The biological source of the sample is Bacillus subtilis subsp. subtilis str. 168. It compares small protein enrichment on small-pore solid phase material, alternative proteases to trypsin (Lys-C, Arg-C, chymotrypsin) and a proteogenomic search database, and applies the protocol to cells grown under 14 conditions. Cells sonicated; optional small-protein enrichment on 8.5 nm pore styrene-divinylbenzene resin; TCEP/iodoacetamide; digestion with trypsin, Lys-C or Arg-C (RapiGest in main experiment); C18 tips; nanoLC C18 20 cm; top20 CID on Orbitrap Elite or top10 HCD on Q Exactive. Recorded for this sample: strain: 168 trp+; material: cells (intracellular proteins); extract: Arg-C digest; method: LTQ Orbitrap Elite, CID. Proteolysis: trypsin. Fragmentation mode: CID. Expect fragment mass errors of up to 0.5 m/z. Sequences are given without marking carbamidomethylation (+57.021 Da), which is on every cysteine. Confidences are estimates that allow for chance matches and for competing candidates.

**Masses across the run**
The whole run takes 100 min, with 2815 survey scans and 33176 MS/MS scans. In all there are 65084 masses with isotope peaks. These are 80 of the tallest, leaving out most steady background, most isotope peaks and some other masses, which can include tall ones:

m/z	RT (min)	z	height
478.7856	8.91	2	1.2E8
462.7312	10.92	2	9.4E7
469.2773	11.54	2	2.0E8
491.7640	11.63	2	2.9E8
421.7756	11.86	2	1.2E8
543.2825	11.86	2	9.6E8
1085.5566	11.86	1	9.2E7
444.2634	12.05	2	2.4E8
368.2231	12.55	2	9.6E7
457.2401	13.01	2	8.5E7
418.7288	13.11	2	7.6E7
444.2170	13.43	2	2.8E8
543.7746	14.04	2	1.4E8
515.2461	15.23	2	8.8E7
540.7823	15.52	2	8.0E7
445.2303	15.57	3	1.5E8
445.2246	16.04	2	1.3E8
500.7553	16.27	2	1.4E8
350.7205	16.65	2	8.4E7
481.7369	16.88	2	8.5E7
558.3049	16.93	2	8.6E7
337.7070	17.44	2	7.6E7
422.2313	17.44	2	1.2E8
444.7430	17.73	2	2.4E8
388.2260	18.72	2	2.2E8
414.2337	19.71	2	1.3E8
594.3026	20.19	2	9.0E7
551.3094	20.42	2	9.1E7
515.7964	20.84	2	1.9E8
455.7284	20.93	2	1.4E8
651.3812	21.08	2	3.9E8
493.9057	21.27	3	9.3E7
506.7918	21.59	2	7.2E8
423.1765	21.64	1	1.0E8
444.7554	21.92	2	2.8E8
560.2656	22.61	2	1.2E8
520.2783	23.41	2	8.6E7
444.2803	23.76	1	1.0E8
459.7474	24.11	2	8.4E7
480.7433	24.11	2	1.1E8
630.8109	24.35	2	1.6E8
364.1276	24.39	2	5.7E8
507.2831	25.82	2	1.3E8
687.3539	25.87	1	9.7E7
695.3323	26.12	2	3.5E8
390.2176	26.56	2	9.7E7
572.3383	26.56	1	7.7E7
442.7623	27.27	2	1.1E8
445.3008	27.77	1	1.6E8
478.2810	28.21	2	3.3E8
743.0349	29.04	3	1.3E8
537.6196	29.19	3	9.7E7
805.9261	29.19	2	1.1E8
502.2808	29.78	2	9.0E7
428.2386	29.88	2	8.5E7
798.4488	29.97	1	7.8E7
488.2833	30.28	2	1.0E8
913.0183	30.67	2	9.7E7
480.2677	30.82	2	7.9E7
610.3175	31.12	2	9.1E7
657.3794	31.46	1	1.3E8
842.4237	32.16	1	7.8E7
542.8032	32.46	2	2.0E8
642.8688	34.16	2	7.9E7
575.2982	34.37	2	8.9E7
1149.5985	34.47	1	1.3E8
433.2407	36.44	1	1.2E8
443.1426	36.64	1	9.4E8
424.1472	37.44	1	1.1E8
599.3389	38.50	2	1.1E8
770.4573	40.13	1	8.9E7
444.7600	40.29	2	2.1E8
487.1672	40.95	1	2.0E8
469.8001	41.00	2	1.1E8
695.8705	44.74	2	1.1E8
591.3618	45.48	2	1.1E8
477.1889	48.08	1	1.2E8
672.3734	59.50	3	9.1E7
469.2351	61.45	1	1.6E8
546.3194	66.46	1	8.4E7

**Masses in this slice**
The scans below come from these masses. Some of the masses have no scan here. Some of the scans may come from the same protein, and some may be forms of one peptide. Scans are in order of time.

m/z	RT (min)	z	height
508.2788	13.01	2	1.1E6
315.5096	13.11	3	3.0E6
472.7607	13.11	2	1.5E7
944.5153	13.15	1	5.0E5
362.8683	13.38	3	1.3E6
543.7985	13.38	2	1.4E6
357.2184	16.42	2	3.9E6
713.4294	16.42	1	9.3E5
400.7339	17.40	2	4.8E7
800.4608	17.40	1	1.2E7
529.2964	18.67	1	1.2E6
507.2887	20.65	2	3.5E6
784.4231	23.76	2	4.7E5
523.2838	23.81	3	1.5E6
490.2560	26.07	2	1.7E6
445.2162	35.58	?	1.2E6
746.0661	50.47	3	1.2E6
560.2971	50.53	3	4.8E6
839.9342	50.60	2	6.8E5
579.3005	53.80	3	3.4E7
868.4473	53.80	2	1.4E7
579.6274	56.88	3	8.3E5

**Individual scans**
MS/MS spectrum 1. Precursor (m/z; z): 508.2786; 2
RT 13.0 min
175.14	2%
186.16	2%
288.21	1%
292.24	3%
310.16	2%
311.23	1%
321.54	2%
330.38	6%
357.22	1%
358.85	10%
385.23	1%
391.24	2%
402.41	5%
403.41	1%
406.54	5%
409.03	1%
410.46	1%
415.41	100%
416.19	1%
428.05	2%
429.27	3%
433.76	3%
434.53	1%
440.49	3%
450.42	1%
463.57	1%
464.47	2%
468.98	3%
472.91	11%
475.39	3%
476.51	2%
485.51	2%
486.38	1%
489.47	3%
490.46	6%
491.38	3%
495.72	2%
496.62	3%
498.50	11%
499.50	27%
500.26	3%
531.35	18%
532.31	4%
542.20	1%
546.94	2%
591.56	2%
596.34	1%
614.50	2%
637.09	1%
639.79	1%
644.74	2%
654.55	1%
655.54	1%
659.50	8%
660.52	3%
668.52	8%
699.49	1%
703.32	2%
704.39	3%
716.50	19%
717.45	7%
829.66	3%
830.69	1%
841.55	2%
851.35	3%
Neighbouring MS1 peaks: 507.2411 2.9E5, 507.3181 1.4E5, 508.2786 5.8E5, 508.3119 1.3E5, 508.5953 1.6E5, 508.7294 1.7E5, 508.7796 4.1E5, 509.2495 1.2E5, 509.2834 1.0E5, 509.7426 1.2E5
Interpretation: ADLGKENIR (99%)
Source protein: Enoyl-[acyl-carrier-protein] reductase [NADH] FabI (fabI, P54616)
Ion assignments:
| m/z | ion |
|---|---|
| 330.38 | y5^2 |
| 358.85 | y6^2 |
| 402.41 | y3 |
| 403.41 | y3 M+1 |
| 415.41 | y7^2 |
| 472.91 | y8^2 |
| 485.51 | b5 |
| 486.38 | b5 M+1 |
| 499.50 | precursor-H2O^2 |
| 531.35 | y4 |
| 532.31 | y4 M+1 |
| 614.50 | b6 |
| 659.50 | y5 |
| 660.52 | y5 M+1 |
| 716.50 | y6 |
| 717.45 | y6 M+1 |
| 829.66 | y7 |
| 830.69 | y7 M+1 |
| 841.55 | b8 |

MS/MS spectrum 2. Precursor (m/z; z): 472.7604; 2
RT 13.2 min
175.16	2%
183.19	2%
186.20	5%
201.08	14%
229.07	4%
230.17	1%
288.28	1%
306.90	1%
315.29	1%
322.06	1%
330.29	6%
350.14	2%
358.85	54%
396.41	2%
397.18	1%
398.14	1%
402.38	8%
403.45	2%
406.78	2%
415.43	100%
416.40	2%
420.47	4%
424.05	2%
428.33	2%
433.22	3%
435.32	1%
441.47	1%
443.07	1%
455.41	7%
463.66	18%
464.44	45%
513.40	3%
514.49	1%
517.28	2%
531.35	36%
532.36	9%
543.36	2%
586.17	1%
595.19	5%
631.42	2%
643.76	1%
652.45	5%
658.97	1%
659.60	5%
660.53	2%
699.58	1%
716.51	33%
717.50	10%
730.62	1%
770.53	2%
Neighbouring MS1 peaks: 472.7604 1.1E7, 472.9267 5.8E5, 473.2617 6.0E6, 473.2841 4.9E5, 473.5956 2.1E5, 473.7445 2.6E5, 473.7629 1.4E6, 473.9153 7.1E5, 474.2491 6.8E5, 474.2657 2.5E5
Compared with scan 1, the neutral mass is about 71.04 Da lighter. Shared peaks include that scan's y3, y4, y5, y5^2, y6, y6^2 and y7^2. Shifted by that mass: scan 1's b6 to 543.36 (b5 here), b8 to 770.53 (b7 here).
Interpretation: DLGKENIR (99%)
Source protein: Enoyl-[acyl-carrier-protein] reductase [NADH] FabI (fabI, P54616)
Ion assignments:
| m/z | ion |
|---|---|
| 175.16 | y1 |
| 201.08 | a2 |
| 229.07 | b2 |
| 330.29 | y5^2 |
| 358.85 | y6^2 |
| 402.38 | y3 |
| 403.45 | y3 M+1 |
| 415.43 | y7^2 |
| 463.66 | precursor-H2O^2 |
| 513.40 | y4-H2O |
| 514.49 | y4-H2O M+1 |
| 531.35 | y4 |
| 532.36 | y4 M+1 |
| 543.36 | b5 |
| 659.60 | y5 |
| 660.53 | y5 M+1 |
| 716.51 | y6 |
| 717.50 | y6 M+1 |
| 770.53 | b7 |

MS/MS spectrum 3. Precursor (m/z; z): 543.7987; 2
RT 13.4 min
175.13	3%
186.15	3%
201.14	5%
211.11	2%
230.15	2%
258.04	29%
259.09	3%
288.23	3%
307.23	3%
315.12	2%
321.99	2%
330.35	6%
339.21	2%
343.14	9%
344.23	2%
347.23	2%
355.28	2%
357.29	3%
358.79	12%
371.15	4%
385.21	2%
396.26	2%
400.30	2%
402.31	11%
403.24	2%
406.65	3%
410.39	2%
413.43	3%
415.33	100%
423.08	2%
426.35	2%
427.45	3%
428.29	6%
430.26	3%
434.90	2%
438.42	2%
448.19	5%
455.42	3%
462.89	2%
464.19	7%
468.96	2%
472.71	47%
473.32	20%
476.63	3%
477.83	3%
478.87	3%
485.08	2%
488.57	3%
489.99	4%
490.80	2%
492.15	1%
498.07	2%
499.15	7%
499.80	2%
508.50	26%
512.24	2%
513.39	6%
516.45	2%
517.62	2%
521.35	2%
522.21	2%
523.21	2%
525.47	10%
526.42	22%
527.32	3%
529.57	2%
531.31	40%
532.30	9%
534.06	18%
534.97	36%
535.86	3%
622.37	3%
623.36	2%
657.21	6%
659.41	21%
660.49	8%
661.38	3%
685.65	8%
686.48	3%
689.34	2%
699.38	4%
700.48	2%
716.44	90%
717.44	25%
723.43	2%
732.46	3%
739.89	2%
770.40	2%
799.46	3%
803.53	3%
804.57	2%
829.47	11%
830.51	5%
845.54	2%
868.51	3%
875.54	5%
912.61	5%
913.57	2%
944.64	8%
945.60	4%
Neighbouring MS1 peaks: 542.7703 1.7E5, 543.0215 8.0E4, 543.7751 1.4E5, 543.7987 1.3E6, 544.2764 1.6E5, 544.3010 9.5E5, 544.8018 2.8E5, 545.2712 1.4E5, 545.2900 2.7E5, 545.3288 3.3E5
Relative to scan 1, the neutral mass is about 71.04 Da heavier. Recurring here: scan 1's y3, y4, y5, y6, y6^2, y7, y7^2 and y8^2. Moved by the same mass: that scan's b8 to 912.61 (b9 here).
Interpretation: AADLGKENIR (99%)
Source protein: Enoyl-[acyl-carrier-protein] reductase [NADH] FabI (fabI, P54616)
Ion assignments:
| m/z | ion |
|---|---|
| 175.13 | y1 |
| 258.04 | b3 |
| 288.23 | y2 |
| 343.14 | a4 or b7^2 |
| 358.79 | y6^2 |
| 371.15 | b4 |
| 402.31 | y3 |
| 403.24 | y3 M+1 |
| 415.33 | y7^2 |
| 428.29 | b5 |
| 472.71 | y8^2 |
| 508.50 | y9^2 |
| 513.39 | y4-H2O |
| 531.31 | y4 |
| 532.30 | y4 M+1 |
| 534.97 | precursor-H2O^2 |
| 659.41 | y5 |
| 660.49 | y5 M+1 |
| 699.38 | y6-NH3 |
| 700.48 | y6-NH3 M+1 |
| 716.44 | y6 |
| 717.44 | y6 M+1 |
| 799.46 | b8 |
| 829.47 | y7 |
| 830.51 | y7 M+1 |
| 912.61 | b9 |
| 913.57 | b9 M+1 |
| 944.64 | y8 |
| 945.60 | y8 M+1 |

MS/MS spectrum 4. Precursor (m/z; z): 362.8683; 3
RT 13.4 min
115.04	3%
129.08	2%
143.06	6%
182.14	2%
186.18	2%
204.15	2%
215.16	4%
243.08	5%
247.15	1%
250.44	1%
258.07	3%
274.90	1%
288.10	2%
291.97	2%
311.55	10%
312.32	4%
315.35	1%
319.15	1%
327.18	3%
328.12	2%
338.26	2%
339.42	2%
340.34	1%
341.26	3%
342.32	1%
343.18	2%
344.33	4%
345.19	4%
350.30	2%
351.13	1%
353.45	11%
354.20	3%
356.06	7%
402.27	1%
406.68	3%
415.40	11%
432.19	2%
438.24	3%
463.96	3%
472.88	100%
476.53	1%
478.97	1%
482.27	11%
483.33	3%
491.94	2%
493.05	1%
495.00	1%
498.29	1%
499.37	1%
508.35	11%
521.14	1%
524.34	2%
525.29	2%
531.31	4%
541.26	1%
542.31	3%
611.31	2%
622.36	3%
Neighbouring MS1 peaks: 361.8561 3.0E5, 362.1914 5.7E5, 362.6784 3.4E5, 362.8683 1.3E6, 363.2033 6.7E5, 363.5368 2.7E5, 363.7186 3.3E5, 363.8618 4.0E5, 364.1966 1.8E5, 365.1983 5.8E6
The same neutral mass as scan 3, at another charge and at about the same time. The peaks in common include that scan's b3, y2, y4, y7^2, y8^2 and y9^2.
Interpretation: AADLGKENIR (99%)
Source protein: Enoyl-[acyl-carrier-protein] reductase [NADH] FabI (fabI, P54616)
Ion assignments:
| m/z | ion |
|---|---|
| 115.04 | a2 |
| 143.06 | b2 |
| 258.07 | b3 |
| 288.10 | y2 |
| 415.40 | y7^2 |
| 472.88 | y8^2 |
| 508.35 | y9^2 |
| 531.31 | y4 |

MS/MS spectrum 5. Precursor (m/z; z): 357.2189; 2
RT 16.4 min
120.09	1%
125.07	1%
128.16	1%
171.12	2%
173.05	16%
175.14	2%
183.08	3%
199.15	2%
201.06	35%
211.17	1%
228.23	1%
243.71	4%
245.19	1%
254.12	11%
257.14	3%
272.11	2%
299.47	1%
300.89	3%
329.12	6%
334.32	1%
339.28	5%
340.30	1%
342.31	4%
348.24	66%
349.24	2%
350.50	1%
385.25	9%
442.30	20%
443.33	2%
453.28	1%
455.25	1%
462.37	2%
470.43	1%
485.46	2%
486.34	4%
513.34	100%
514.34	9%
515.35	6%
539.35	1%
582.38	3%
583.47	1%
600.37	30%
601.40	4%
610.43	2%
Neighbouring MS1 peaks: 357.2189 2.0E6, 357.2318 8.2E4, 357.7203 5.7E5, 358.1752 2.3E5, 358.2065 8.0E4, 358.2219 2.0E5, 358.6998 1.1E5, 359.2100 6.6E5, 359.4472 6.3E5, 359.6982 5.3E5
Interpretation: ISAGPIR (98%)
Source protein: Enoyl-[acyl-carrier-protein] reductase [NADH] FabI (fabI, P54616)
Ion assignments:
| m/z | ion |
|---|---|
| 173.05 | a2 |
| 183.08 | b2-H2O |
| 201.06 | b2 |
| 254.12 | b3-H2O |
| 257.14 | y5^2 |
| 272.11 | b3 |
| 300.89 | y6^2 |
| 329.12 | b4 |
| 348.24 | precursor-H2O^2 |
| 385.25 | y3 |
| 442.30 | y4 |
| 443.33 | y4 M+1 |
| 513.34 | y5 |
| 514.34 | y5 M+1 |
| 582.38 | y6-H2O |
| 583.47 | y6-H2O M+1 |
| 600.37 | y6 |
| 601.40 | y6 M+1 |

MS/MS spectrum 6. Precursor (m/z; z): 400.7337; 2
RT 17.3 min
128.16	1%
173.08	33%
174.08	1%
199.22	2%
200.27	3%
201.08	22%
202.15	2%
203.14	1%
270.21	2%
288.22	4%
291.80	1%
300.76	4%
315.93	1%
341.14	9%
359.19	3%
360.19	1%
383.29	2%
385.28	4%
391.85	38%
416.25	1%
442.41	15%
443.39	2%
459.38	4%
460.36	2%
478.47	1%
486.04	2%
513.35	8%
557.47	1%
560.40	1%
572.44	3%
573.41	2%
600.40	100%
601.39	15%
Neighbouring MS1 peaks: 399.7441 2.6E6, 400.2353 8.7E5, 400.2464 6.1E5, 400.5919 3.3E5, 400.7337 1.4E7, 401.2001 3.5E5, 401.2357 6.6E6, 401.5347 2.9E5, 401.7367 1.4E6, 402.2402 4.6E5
Relative to scan 5, this peptide measures about 87.03 Da heavier. Shared peaks include that scan's y3, y4, y6 and y6^2. Shifted by that mass: that scan's b3 to 359.19 (b4 here).
Interpretation: SISAGPIR (99%)
Source protein: Enoyl-[acyl-carrier-protein] reductase [NADH] FabI (fabI, P54616)
Ion assignments:
| m/z | ion |
|---|---|
| 173.08 | a2 |
| 201.08 | b2 |
| 300.76 | y6^2 |
| 341.14 | b4-H2O |
| 359.19 | b4 |
| 385.28 | y3 |
| 391.85 | precursor-H2O^2 |
| 442.41 | y4 |
| 443.39 | y4 M+1 |
| 600.40 | y6 |
| 601.39 | y6 M+1 |

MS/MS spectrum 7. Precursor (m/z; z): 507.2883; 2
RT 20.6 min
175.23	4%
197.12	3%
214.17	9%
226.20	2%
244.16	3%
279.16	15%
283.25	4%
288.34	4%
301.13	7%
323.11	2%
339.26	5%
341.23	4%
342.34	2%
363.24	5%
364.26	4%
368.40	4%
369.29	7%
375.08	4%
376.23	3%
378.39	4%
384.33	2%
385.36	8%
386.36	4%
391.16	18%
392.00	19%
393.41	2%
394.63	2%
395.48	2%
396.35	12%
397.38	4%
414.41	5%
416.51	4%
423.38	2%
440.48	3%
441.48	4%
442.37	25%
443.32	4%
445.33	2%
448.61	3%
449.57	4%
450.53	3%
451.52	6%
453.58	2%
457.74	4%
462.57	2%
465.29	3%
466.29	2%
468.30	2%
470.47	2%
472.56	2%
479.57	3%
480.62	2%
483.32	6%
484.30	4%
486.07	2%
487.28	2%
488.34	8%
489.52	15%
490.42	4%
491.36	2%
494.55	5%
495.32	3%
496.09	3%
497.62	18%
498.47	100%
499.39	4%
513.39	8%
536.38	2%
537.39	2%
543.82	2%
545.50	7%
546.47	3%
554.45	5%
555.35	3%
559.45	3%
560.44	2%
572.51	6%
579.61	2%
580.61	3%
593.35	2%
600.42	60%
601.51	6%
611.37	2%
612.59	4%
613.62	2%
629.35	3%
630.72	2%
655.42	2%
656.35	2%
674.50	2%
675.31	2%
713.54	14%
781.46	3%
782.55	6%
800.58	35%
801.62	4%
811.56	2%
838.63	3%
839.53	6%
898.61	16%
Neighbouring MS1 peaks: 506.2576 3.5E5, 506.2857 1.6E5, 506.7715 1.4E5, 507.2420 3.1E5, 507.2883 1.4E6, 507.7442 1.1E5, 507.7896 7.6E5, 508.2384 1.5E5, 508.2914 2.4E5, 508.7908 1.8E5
Against scan 6, this peptide measures about 213.11 Da heavier. The peaks in common include that scan's y3, y4 and y6. Shifted by that mass: that scan's b2 to 414.41 (b4 here).
Interpretation: VNSISAGPIR (99%)
Source protein: Enoyl-[acyl-carrier-protein] reductase [NADH] FabI (fabI, P54616)
Ion assignments:
| m/z | ion |
|---|---|
| 175.23 | y1 |
| 197.12 | b2-NH3 |
| 214.17 | b2 |
| 283.25 | b3-H2O |
| 288.34 | y2 |
| 301.13 | b3 |
| 385.36 | y3 |
| 392.00 | y8-H2O^2 |
| 396.35 | b4-H2O |
| 414.41 | b4 |
| 442.37 | y4 |
| 443.32 | y4 M+1 |
| 483.32 | b5-H2O |
| 498.47 | precursor-H2O^2 |
| 513.39 | y5 |
| 554.45 | b6-H2O |
| 600.42 | y6 |
| 601.51 | y6 M+1 |
| 611.37 | b7-H2O |
| 629.35 | b7 |
| 713.54 | y7 |
| 782.55 | y8-H2O |
| 800.58 | y8 |
| 801.62 | y8 M+1 |
| 839.53 | b9 |

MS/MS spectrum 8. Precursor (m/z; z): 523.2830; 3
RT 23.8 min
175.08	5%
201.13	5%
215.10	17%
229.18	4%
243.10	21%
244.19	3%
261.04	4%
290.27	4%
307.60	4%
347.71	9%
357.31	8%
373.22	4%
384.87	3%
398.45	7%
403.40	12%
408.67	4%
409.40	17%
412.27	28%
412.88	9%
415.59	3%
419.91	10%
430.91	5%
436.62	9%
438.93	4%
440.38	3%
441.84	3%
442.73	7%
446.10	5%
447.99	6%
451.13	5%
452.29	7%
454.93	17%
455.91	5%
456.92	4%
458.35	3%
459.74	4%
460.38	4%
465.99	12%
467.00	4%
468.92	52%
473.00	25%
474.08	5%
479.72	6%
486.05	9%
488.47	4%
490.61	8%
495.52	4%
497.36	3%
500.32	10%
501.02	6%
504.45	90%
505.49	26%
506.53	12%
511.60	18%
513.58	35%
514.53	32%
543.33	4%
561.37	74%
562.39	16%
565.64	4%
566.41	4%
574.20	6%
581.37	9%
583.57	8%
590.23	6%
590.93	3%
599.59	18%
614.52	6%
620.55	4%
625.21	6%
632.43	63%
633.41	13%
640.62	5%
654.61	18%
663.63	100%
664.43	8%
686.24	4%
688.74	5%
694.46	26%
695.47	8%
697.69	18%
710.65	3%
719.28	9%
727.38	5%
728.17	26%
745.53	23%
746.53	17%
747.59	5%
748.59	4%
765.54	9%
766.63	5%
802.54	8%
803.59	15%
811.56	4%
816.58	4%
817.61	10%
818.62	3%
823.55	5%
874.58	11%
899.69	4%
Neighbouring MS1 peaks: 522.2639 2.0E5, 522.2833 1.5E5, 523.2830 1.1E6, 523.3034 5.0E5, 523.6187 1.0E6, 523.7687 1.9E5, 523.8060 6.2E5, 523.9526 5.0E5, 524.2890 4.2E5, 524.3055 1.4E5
Interpretation: LEKSVHELAGTLDR (99%)
Source protein: Enoyl-[acyl-carrier-protein] reductase [NADH] FabI (fabI, P54616)
Ion assignments:
| m/z | ion |
|---|---|
| 243.10 | b2 |
| 290.27 | y2 |
| 347.71 | b6^2 |
| 403.40 | y3 or b7-H2O^2 |
| 412.27 | b7^2 |
| 458.35 | b4 |
| 468.92 | b8^2 |
| 504.45 | b9^2 or y4 |
| 543.33 | y5-H2O |
| 561.37 | y5 |
| 562.39 | y5 M+1 |
| 583.57 | b11^2 |
| 599.59 | y11^2 |
| 632.43 | y6 |
| 633.41 | y6 M+1 |
| 654.61 | y12-H2O^2 |
| 663.63 | y12^2 |
| 694.46 | b6 |
| 695.47 | b6 M+1 |
| 697.69 | b13^2 |
| 728.17 | y13^2 |
| 745.53 | y7 |
| 823.55 | b7 |
| 874.58 | y8 |

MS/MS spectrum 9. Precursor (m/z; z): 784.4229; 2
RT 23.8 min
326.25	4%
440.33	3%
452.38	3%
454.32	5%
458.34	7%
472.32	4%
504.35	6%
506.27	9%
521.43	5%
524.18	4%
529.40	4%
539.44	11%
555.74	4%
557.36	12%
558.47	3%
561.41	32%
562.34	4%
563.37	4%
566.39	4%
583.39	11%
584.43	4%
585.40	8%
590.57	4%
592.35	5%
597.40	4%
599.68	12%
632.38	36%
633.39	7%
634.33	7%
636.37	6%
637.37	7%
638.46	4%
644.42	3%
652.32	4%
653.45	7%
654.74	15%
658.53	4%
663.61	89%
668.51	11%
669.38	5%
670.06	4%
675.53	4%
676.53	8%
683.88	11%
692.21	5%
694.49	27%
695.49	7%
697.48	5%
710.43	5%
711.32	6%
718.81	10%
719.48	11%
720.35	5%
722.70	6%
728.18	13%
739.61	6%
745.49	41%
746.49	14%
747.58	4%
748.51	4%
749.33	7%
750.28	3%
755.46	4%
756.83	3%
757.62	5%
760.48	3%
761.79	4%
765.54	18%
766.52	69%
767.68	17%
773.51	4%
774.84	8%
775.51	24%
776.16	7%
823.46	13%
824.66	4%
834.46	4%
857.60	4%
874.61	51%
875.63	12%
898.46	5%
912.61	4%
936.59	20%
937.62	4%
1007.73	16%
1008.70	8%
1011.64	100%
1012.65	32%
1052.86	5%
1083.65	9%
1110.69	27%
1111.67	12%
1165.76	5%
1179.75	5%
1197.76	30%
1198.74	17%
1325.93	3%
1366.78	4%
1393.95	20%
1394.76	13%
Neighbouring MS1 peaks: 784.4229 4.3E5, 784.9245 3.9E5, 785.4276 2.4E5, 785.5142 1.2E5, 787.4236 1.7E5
The same neutral mass as scan 8, in a different charge state and at about the same time. Recurring here: that scan's b11^2, y5, y6, y7, y8, y11^2, y12^2 and y13^2.
Interpretation: LEKSVHELAGTLDR (99%)
Source protein: Enoyl-[acyl-carrier-protein] reductase [NADH] FabI (fabI, P54616)
Ion assignments:
| m/z | ion |
|---|---|
| 440.33 | b4-H2O |
| 458.34 | b4 |
| 504.35 | y4 |
| 506.27 | y9^2 |
| 529.40 | a5 |
| 539.44 | b5-H2O |
| 557.36 | b5 |
| 558.47 | b5 M+1 |
| 561.41 | y5 |
| 562.34 | y5 M+1 |
| 583.39 | b11^2 |
| 599.68 | y11^2 |
| 632.38 | y6 |
| 633.39 | y6 M+1 |
| 663.61 | y12^2 |
| 676.53 | b6-H2O |
| 694.49 | b6 |
| 695.49 | b6 M+1 |
| 728.18 | y13^2 |
| 745.49 | y7 |
| 746.49 | y7 M+1 |
| 775.51 | precursor-H2O^2 |
| 823.46 | b7 |
| 857.60 | y8-NH3 |
| 874.61 | y8 |
| 875.63 | y8 M+1 |
| 936.59 | b8 |
| 937.62 | b8 M+1 |
| 1007.73 | b9 |
| 1008.70 | b9 M+1 |
| 1011.64 | y9 |
| 1012.65 | y9 M+1 |
| 1110.69 | y10 |
| 1111.67 | y10 M+1 |
| 1165.76 | b11 |
| 1179.75 | y11-H2O |
| 1197.76 | y11 |
| 1198.74 | y11 M+1 |
| 1393.95 | b13 |
| 1394.76 | b13 M+1 |

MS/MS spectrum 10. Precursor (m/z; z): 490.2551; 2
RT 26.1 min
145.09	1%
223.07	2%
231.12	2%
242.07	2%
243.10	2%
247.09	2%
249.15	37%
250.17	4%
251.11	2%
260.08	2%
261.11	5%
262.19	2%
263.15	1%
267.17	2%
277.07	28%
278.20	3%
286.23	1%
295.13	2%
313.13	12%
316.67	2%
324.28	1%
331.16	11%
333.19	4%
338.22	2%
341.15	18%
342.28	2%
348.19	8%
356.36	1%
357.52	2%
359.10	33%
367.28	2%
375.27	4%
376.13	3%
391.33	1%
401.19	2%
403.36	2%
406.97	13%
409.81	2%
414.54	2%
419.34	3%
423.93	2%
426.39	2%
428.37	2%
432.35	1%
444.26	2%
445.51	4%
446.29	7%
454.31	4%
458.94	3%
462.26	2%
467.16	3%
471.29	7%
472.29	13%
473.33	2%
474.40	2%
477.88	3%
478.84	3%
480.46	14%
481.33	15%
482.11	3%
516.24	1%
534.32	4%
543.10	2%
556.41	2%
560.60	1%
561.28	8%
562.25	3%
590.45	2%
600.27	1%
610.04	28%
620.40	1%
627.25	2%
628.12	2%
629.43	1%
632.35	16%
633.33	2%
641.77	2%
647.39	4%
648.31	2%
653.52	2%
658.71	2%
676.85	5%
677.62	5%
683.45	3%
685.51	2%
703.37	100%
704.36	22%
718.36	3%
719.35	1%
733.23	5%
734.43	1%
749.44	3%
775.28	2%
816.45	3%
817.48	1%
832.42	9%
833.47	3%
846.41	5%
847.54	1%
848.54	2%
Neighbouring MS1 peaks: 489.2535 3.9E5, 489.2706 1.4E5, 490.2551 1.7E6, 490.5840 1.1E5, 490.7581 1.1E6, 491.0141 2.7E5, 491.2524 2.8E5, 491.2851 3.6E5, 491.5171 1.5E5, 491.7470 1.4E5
Interpretation: YLAADLGKE (99%)
Source protein: Enoyl-[acyl-carrier-protein] reductase [NADH] FabI (fabI, P54616)
Ion assignments:
| m/z | ion |
|---|---|
| 249.15 | a2 |
| 277.07 | b2 |
| 331.16 | b3-NH3 |
| 333.19 | y3 |
| 348.19 | b3 |
| 419.34 | b4 |
| 446.29 | y4 |
| 481.33 | precursor-H2O^2 |
| 534.32 | b5 |
| 561.28 | y5 |
| 562.25 | y5 M+1 |
| 632.35 | y6 |
| 633.33 | y6 M+1 |
| 647.39 | b6 |
| 648.31 | b6 M+1 |
| 703.37 | y7 |
| 816.45 | y8 |
| 817.48 | y8 M+1 |
| 832.42 | b8 |
| 833.47 | b8 M+1 |

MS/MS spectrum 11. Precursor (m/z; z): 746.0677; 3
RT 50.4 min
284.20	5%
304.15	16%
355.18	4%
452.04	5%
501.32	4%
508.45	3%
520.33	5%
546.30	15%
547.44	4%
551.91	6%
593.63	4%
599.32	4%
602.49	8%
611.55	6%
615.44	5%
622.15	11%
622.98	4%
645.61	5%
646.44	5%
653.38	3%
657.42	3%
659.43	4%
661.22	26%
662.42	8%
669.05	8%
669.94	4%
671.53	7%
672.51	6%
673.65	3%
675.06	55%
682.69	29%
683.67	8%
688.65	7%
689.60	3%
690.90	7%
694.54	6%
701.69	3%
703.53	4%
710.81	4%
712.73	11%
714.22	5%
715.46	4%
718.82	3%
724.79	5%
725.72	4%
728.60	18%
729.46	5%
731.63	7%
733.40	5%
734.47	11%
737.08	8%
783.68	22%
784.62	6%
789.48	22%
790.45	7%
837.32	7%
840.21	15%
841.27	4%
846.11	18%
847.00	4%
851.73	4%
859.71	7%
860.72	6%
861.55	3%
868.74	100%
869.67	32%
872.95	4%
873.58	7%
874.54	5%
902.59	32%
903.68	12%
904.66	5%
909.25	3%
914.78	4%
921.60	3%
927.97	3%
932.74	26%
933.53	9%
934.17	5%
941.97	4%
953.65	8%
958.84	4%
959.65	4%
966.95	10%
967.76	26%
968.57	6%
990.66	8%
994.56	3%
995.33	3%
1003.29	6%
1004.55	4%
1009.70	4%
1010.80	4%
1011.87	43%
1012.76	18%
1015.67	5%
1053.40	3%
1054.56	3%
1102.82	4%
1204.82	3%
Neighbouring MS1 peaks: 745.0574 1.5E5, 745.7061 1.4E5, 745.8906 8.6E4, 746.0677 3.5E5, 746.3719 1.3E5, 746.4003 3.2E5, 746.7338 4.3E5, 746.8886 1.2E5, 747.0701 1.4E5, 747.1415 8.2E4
Interpretation: TLSAKGISDFNSILKDIEER (99%)
Source protein: Enoyl-[acyl-carrier-protein] reductase [NADH] FabI (fabI, P54616)
Ion assignments:
| m/z | ion |
|---|---|
| 304.15 | y2 |
| 501.32 | b5 |
| 546.30 | y4 |
| 547.44 | y4 M+1 |
| 622.15 | y16^3 |
| 661.22 | y5 |
| 662.42 | y5 M+1 |
| 671.53 | b7 |
| 675.06 | y18^3 |
| 682.69 | y11^2 |
| 712.73 | y19^3 |
| 783.68 | y13^2 |
| 789.48 | y6 |
| 790.45 | y6 M+1 |
| 840.21 | y14^2 |
| 846.11 | b16^2 |
| 868.74 | y15^2 |
| 873.58 | b9 |
| 874.54 | b9 M+1 |
| 902.59 | y7 or b17^2 |
| 932.74 | y16^2 |
| 966.95 | b18^2 |
| 1011.87 | y18^2 |
| 1015.67 | y8 |

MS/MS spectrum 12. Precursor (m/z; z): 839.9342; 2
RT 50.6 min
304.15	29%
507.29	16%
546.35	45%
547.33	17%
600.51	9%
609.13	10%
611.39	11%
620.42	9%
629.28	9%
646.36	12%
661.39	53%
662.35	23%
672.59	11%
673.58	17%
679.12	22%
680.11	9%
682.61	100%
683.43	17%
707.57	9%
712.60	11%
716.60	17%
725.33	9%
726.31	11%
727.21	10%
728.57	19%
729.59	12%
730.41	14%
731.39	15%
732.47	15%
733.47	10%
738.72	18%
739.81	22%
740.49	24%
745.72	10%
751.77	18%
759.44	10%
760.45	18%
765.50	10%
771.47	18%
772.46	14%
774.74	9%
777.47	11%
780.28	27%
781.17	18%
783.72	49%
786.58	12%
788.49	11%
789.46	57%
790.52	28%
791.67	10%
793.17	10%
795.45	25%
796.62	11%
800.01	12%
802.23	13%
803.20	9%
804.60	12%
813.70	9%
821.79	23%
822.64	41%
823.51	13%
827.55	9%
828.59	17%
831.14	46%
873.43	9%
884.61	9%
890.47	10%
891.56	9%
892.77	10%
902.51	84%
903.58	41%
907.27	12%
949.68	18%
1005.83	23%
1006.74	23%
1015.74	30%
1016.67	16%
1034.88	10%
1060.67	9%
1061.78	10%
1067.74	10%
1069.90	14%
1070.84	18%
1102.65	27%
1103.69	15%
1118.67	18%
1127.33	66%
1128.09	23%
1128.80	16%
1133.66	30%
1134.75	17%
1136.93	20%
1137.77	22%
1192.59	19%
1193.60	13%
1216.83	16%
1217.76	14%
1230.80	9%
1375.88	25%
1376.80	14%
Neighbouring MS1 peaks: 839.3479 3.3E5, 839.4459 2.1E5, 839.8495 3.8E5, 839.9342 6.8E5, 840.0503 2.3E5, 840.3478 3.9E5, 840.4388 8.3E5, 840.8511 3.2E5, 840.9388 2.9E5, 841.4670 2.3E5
Compared with scan 11, this peptide measures about 557.33 Da lighter. The peaks in common include that scan's y2, y4, y5, y6, y8, y11^2 and y13^2.
Interpretation: ISDFNSILKDIEER (99%)
Source protein: Enoyl-[acyl-carrier-protein] reductase [NADH] FabI (fabI, P54616)
Ion assignments:
| m/z | ion |
|---|---|
| 304.15 | y2 |
| 546.35 | y4 |
| 547.33 | y4 M+1 |
| 609.13 | y10^2 |
| 646.36 | b6-H2O |
| 661.39 | y5 |
| 662.35 | y5 M+1 |
| 682.61 | y11^2 |
| 759.44 | b7-H2O |
| 760.45 | b7-NH3 |
| 771.47 | y6-H2O |
| 777.47 | b7 |
| 783.72 | y13^2 |
| 789.46 | y6 |
| 790.52 | y6 M+1 |
| 831.14 | precursor-H2O^2 |
| 890.47 | b8 |
| 902.51 | y7 |
| 903.58 | y7 M+1 |
| 1015.74 | y8 |
| 1016.67 | y8 M+1 |
| 1102.65 | y9 |
| 1103.69 | y9 M+1 |
| 1133.66 | b10 |
| 1134.75 | b10 M+1 |
| 1216.83 | y10 |
| 1217.76 | y10 M+1 |

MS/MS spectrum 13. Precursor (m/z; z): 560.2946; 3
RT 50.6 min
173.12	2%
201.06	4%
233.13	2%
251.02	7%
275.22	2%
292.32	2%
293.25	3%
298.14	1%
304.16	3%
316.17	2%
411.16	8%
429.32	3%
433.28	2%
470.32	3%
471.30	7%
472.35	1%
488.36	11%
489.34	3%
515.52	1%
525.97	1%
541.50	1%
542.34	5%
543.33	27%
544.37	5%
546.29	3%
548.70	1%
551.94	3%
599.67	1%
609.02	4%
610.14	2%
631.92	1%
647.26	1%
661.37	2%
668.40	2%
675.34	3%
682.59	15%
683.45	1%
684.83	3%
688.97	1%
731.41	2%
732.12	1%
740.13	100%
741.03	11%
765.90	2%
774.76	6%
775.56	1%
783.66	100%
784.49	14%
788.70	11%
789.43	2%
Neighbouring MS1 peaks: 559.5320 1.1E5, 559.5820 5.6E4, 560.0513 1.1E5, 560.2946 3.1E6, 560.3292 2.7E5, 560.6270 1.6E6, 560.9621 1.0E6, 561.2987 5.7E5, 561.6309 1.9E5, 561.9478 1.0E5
Same neutral mass as scan 12, in a different charge state and at about the same time. Recurring here: that scan's y2, y4, y10^2, y11^2 and y13^2.
Interpretation: ISDFNSILKDIEER (99%)
Source protein: Enoyl-[acyl-carrier-protein] reductase [NADH] FabI (fabI, P54616)
Ion assignments:
| m/z | ion |
|---|---|
| 201.06 | b2 |
| 304.16 | y2 |
| 316.17 | b3 |
| 546.29 | y4 |
| 551.94 | y9^2 |
| 609.02 | y10^2 |
| 682.59 | y11^2 |
| 740.13 | y12^2 |
| 783.66 | y13^2 |

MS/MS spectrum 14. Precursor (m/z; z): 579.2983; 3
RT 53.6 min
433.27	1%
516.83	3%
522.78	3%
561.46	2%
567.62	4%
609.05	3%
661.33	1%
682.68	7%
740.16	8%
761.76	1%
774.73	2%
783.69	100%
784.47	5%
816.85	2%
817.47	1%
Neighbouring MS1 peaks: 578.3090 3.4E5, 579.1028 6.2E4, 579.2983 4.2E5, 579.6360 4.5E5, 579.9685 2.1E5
Against scan 13, this peptide measures about 57.01 Da heavier. The peaks in common include scan 13's y10^2, y11^2, y12^2 and y13^2.
Interpretation: GISDFNSILKDIEER (90%)
Source protein: Enoyl-[acyl-carrier-protein] reductase [NADH] FabI (fabI, P54616)
Ion assignments:
| m/z | ion |
|---|---|
| 522.78 | y13^3 |
| 609.05 | y10^2 |
| 682.68 | y11^2 |
| 740.16 | y12^2 |
| 783.69 | y13^2 |

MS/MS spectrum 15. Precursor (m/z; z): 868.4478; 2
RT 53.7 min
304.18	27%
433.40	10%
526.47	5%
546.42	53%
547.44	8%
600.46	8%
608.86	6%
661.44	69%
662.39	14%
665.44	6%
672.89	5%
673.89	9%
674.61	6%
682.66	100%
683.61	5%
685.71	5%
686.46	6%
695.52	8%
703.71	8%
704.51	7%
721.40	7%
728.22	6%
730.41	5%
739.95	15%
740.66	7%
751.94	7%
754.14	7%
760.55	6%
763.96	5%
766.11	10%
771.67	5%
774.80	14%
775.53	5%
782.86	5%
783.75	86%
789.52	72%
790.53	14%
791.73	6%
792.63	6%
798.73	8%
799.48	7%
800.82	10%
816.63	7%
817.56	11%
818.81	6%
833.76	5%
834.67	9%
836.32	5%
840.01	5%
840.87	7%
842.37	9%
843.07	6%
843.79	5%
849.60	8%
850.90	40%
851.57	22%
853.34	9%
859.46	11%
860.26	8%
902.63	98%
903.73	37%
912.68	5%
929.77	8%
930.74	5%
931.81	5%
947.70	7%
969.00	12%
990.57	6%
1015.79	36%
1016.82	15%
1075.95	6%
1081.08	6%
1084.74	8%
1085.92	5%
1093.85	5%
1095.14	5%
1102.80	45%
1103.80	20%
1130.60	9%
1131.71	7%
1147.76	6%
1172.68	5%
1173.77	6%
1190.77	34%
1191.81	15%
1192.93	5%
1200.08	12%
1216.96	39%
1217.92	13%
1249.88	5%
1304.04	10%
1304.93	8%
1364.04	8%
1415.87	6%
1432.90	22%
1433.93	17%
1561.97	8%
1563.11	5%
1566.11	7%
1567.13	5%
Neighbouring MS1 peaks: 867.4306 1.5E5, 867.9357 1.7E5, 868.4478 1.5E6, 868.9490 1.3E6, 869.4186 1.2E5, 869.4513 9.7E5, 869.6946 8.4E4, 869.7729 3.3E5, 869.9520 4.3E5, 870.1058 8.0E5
Same neutral mass as scan 14, in a different charge state and at about the same time. Recurring here: scan 14's y11^2, y12^2 and y13^2.
Interpretation: GISDFNSILKDIEER (99%)
Source protein: Enoyl-[acyl-carrier-protein] reductase [NADH] FabI (fabI, P54616)
Ion assignments:
| m/z | ion |
|---|---|
| 304.18 | y2 |
| 433.40 | y3 |
| 546.42 | y4 |
| 547.44 | y4 M+1 |
| 661.44 | y5 |
| 662.39 | y5 M+1 |
| 682.66 | y11^2 |
| 721.40 | b7 |
| 739.95 | y12^2 |
| 783.75 | y13^2 |
| 789.52 | y6 |
| 790.53 | y6 M+1 |
| 817.56 | b8-NH3 |
| 834.67 | b8 |
| 859.46 | precursor-H2O^2 |
| 902.63 | y7 |
| 903.73 | y7 M+1 |
| 947.70 | b9 |
| 1015.79 | y8 |
| 1016.82 | y8 M+1 |
| 1084.74 | y9-H2O |
| 1085.92 | y9-H2O M+1 |
| 1102.80 | y9 |
| 1103.80 | y9 M+1 |
| 1172.68 | b11-H2O |
| 1173.77 | b11-NH3 |
| 1190.77 | b11 |
| 1191.81 | b11 M+1 |
| 1216.96 | y10 |
| 1217.92 | y10 M+1 |
| 1364.04 | y11 |
| 1415.87 | b13-NH3 |
| 1432.90 | b13 |
| 1433.93 | b13 M+1 |
| 1561.97 | b14 |
| 1563.11 | b14 M+1 |

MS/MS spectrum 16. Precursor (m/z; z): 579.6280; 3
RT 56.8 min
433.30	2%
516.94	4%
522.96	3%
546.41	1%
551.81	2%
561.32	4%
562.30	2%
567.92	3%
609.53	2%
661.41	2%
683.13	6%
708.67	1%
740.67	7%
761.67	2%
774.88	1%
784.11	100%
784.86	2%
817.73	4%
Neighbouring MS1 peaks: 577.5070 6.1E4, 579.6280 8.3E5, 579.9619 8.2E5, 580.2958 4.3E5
Against scan 14, the neutral mass is about 0.99 Da heavier. The peaks in common include scan 14's y10^2, y11^2 and y13^2.
Interpretation: GISDFN[Deamidated]SILKDIEER (95%)
Source protein: Enoyl-[acyl-carrier-protein] reductase [NADH] FabI (fabI, P54616)
Ion assignments:
| m/z | ion |
|---|---|
| 609.53 | y10^2 |
| 683.13 | y11^2 |
| 740.67 | y12^2 |
| 784.11 | y13^2 |

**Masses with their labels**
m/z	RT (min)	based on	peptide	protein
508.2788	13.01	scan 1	ADLGKENIR	fabI
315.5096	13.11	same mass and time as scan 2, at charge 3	DLGKENIR	fabI
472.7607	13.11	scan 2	DLGKENIR	fabI
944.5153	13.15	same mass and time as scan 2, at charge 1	DLGKENIR	fabI
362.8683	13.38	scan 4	AADLGKENIR	fabI
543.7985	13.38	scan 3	AADLGKENIR	fabI
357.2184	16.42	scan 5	ISAGPIR	fabI
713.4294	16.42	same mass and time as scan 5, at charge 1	ISAGPIR	fabI
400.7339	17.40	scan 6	SISAGPIR	fabI
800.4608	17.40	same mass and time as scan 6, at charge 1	SISAGPIR	fabI
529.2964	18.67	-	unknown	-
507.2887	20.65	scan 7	VNSISAGPIR	fabI
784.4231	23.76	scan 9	LEKSVHELAGTLDR	fabI
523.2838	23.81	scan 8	LEKSVHELAGTLDR	fabI
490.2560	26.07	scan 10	YLAADLGKE	fabI
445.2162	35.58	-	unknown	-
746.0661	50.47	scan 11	TLSAKGISDFNSILKDIEER	fabI
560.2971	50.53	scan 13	ISDFNSILKDIEER	fabI
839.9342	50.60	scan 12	ISDFNSILKDIEER	fabI
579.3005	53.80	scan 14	GISDFNSILKDIEER	fabI
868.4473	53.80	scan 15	GISDFNSILKDIEER	fabI
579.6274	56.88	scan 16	GISDFN[Deamidated]SILKDIEER	fabI

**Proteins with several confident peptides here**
- Scans 1, 2, 3, 4, 5, 6, 7, 8, 9, 10, 11, 12, 13, 14, 15 and 16: 11 peptides of Enoyl-[acyl-carrier-protein] reductase [NADH] FabI (fabI, P54616). These scans cover residues 45-58 and 174-215 of its 258 residues.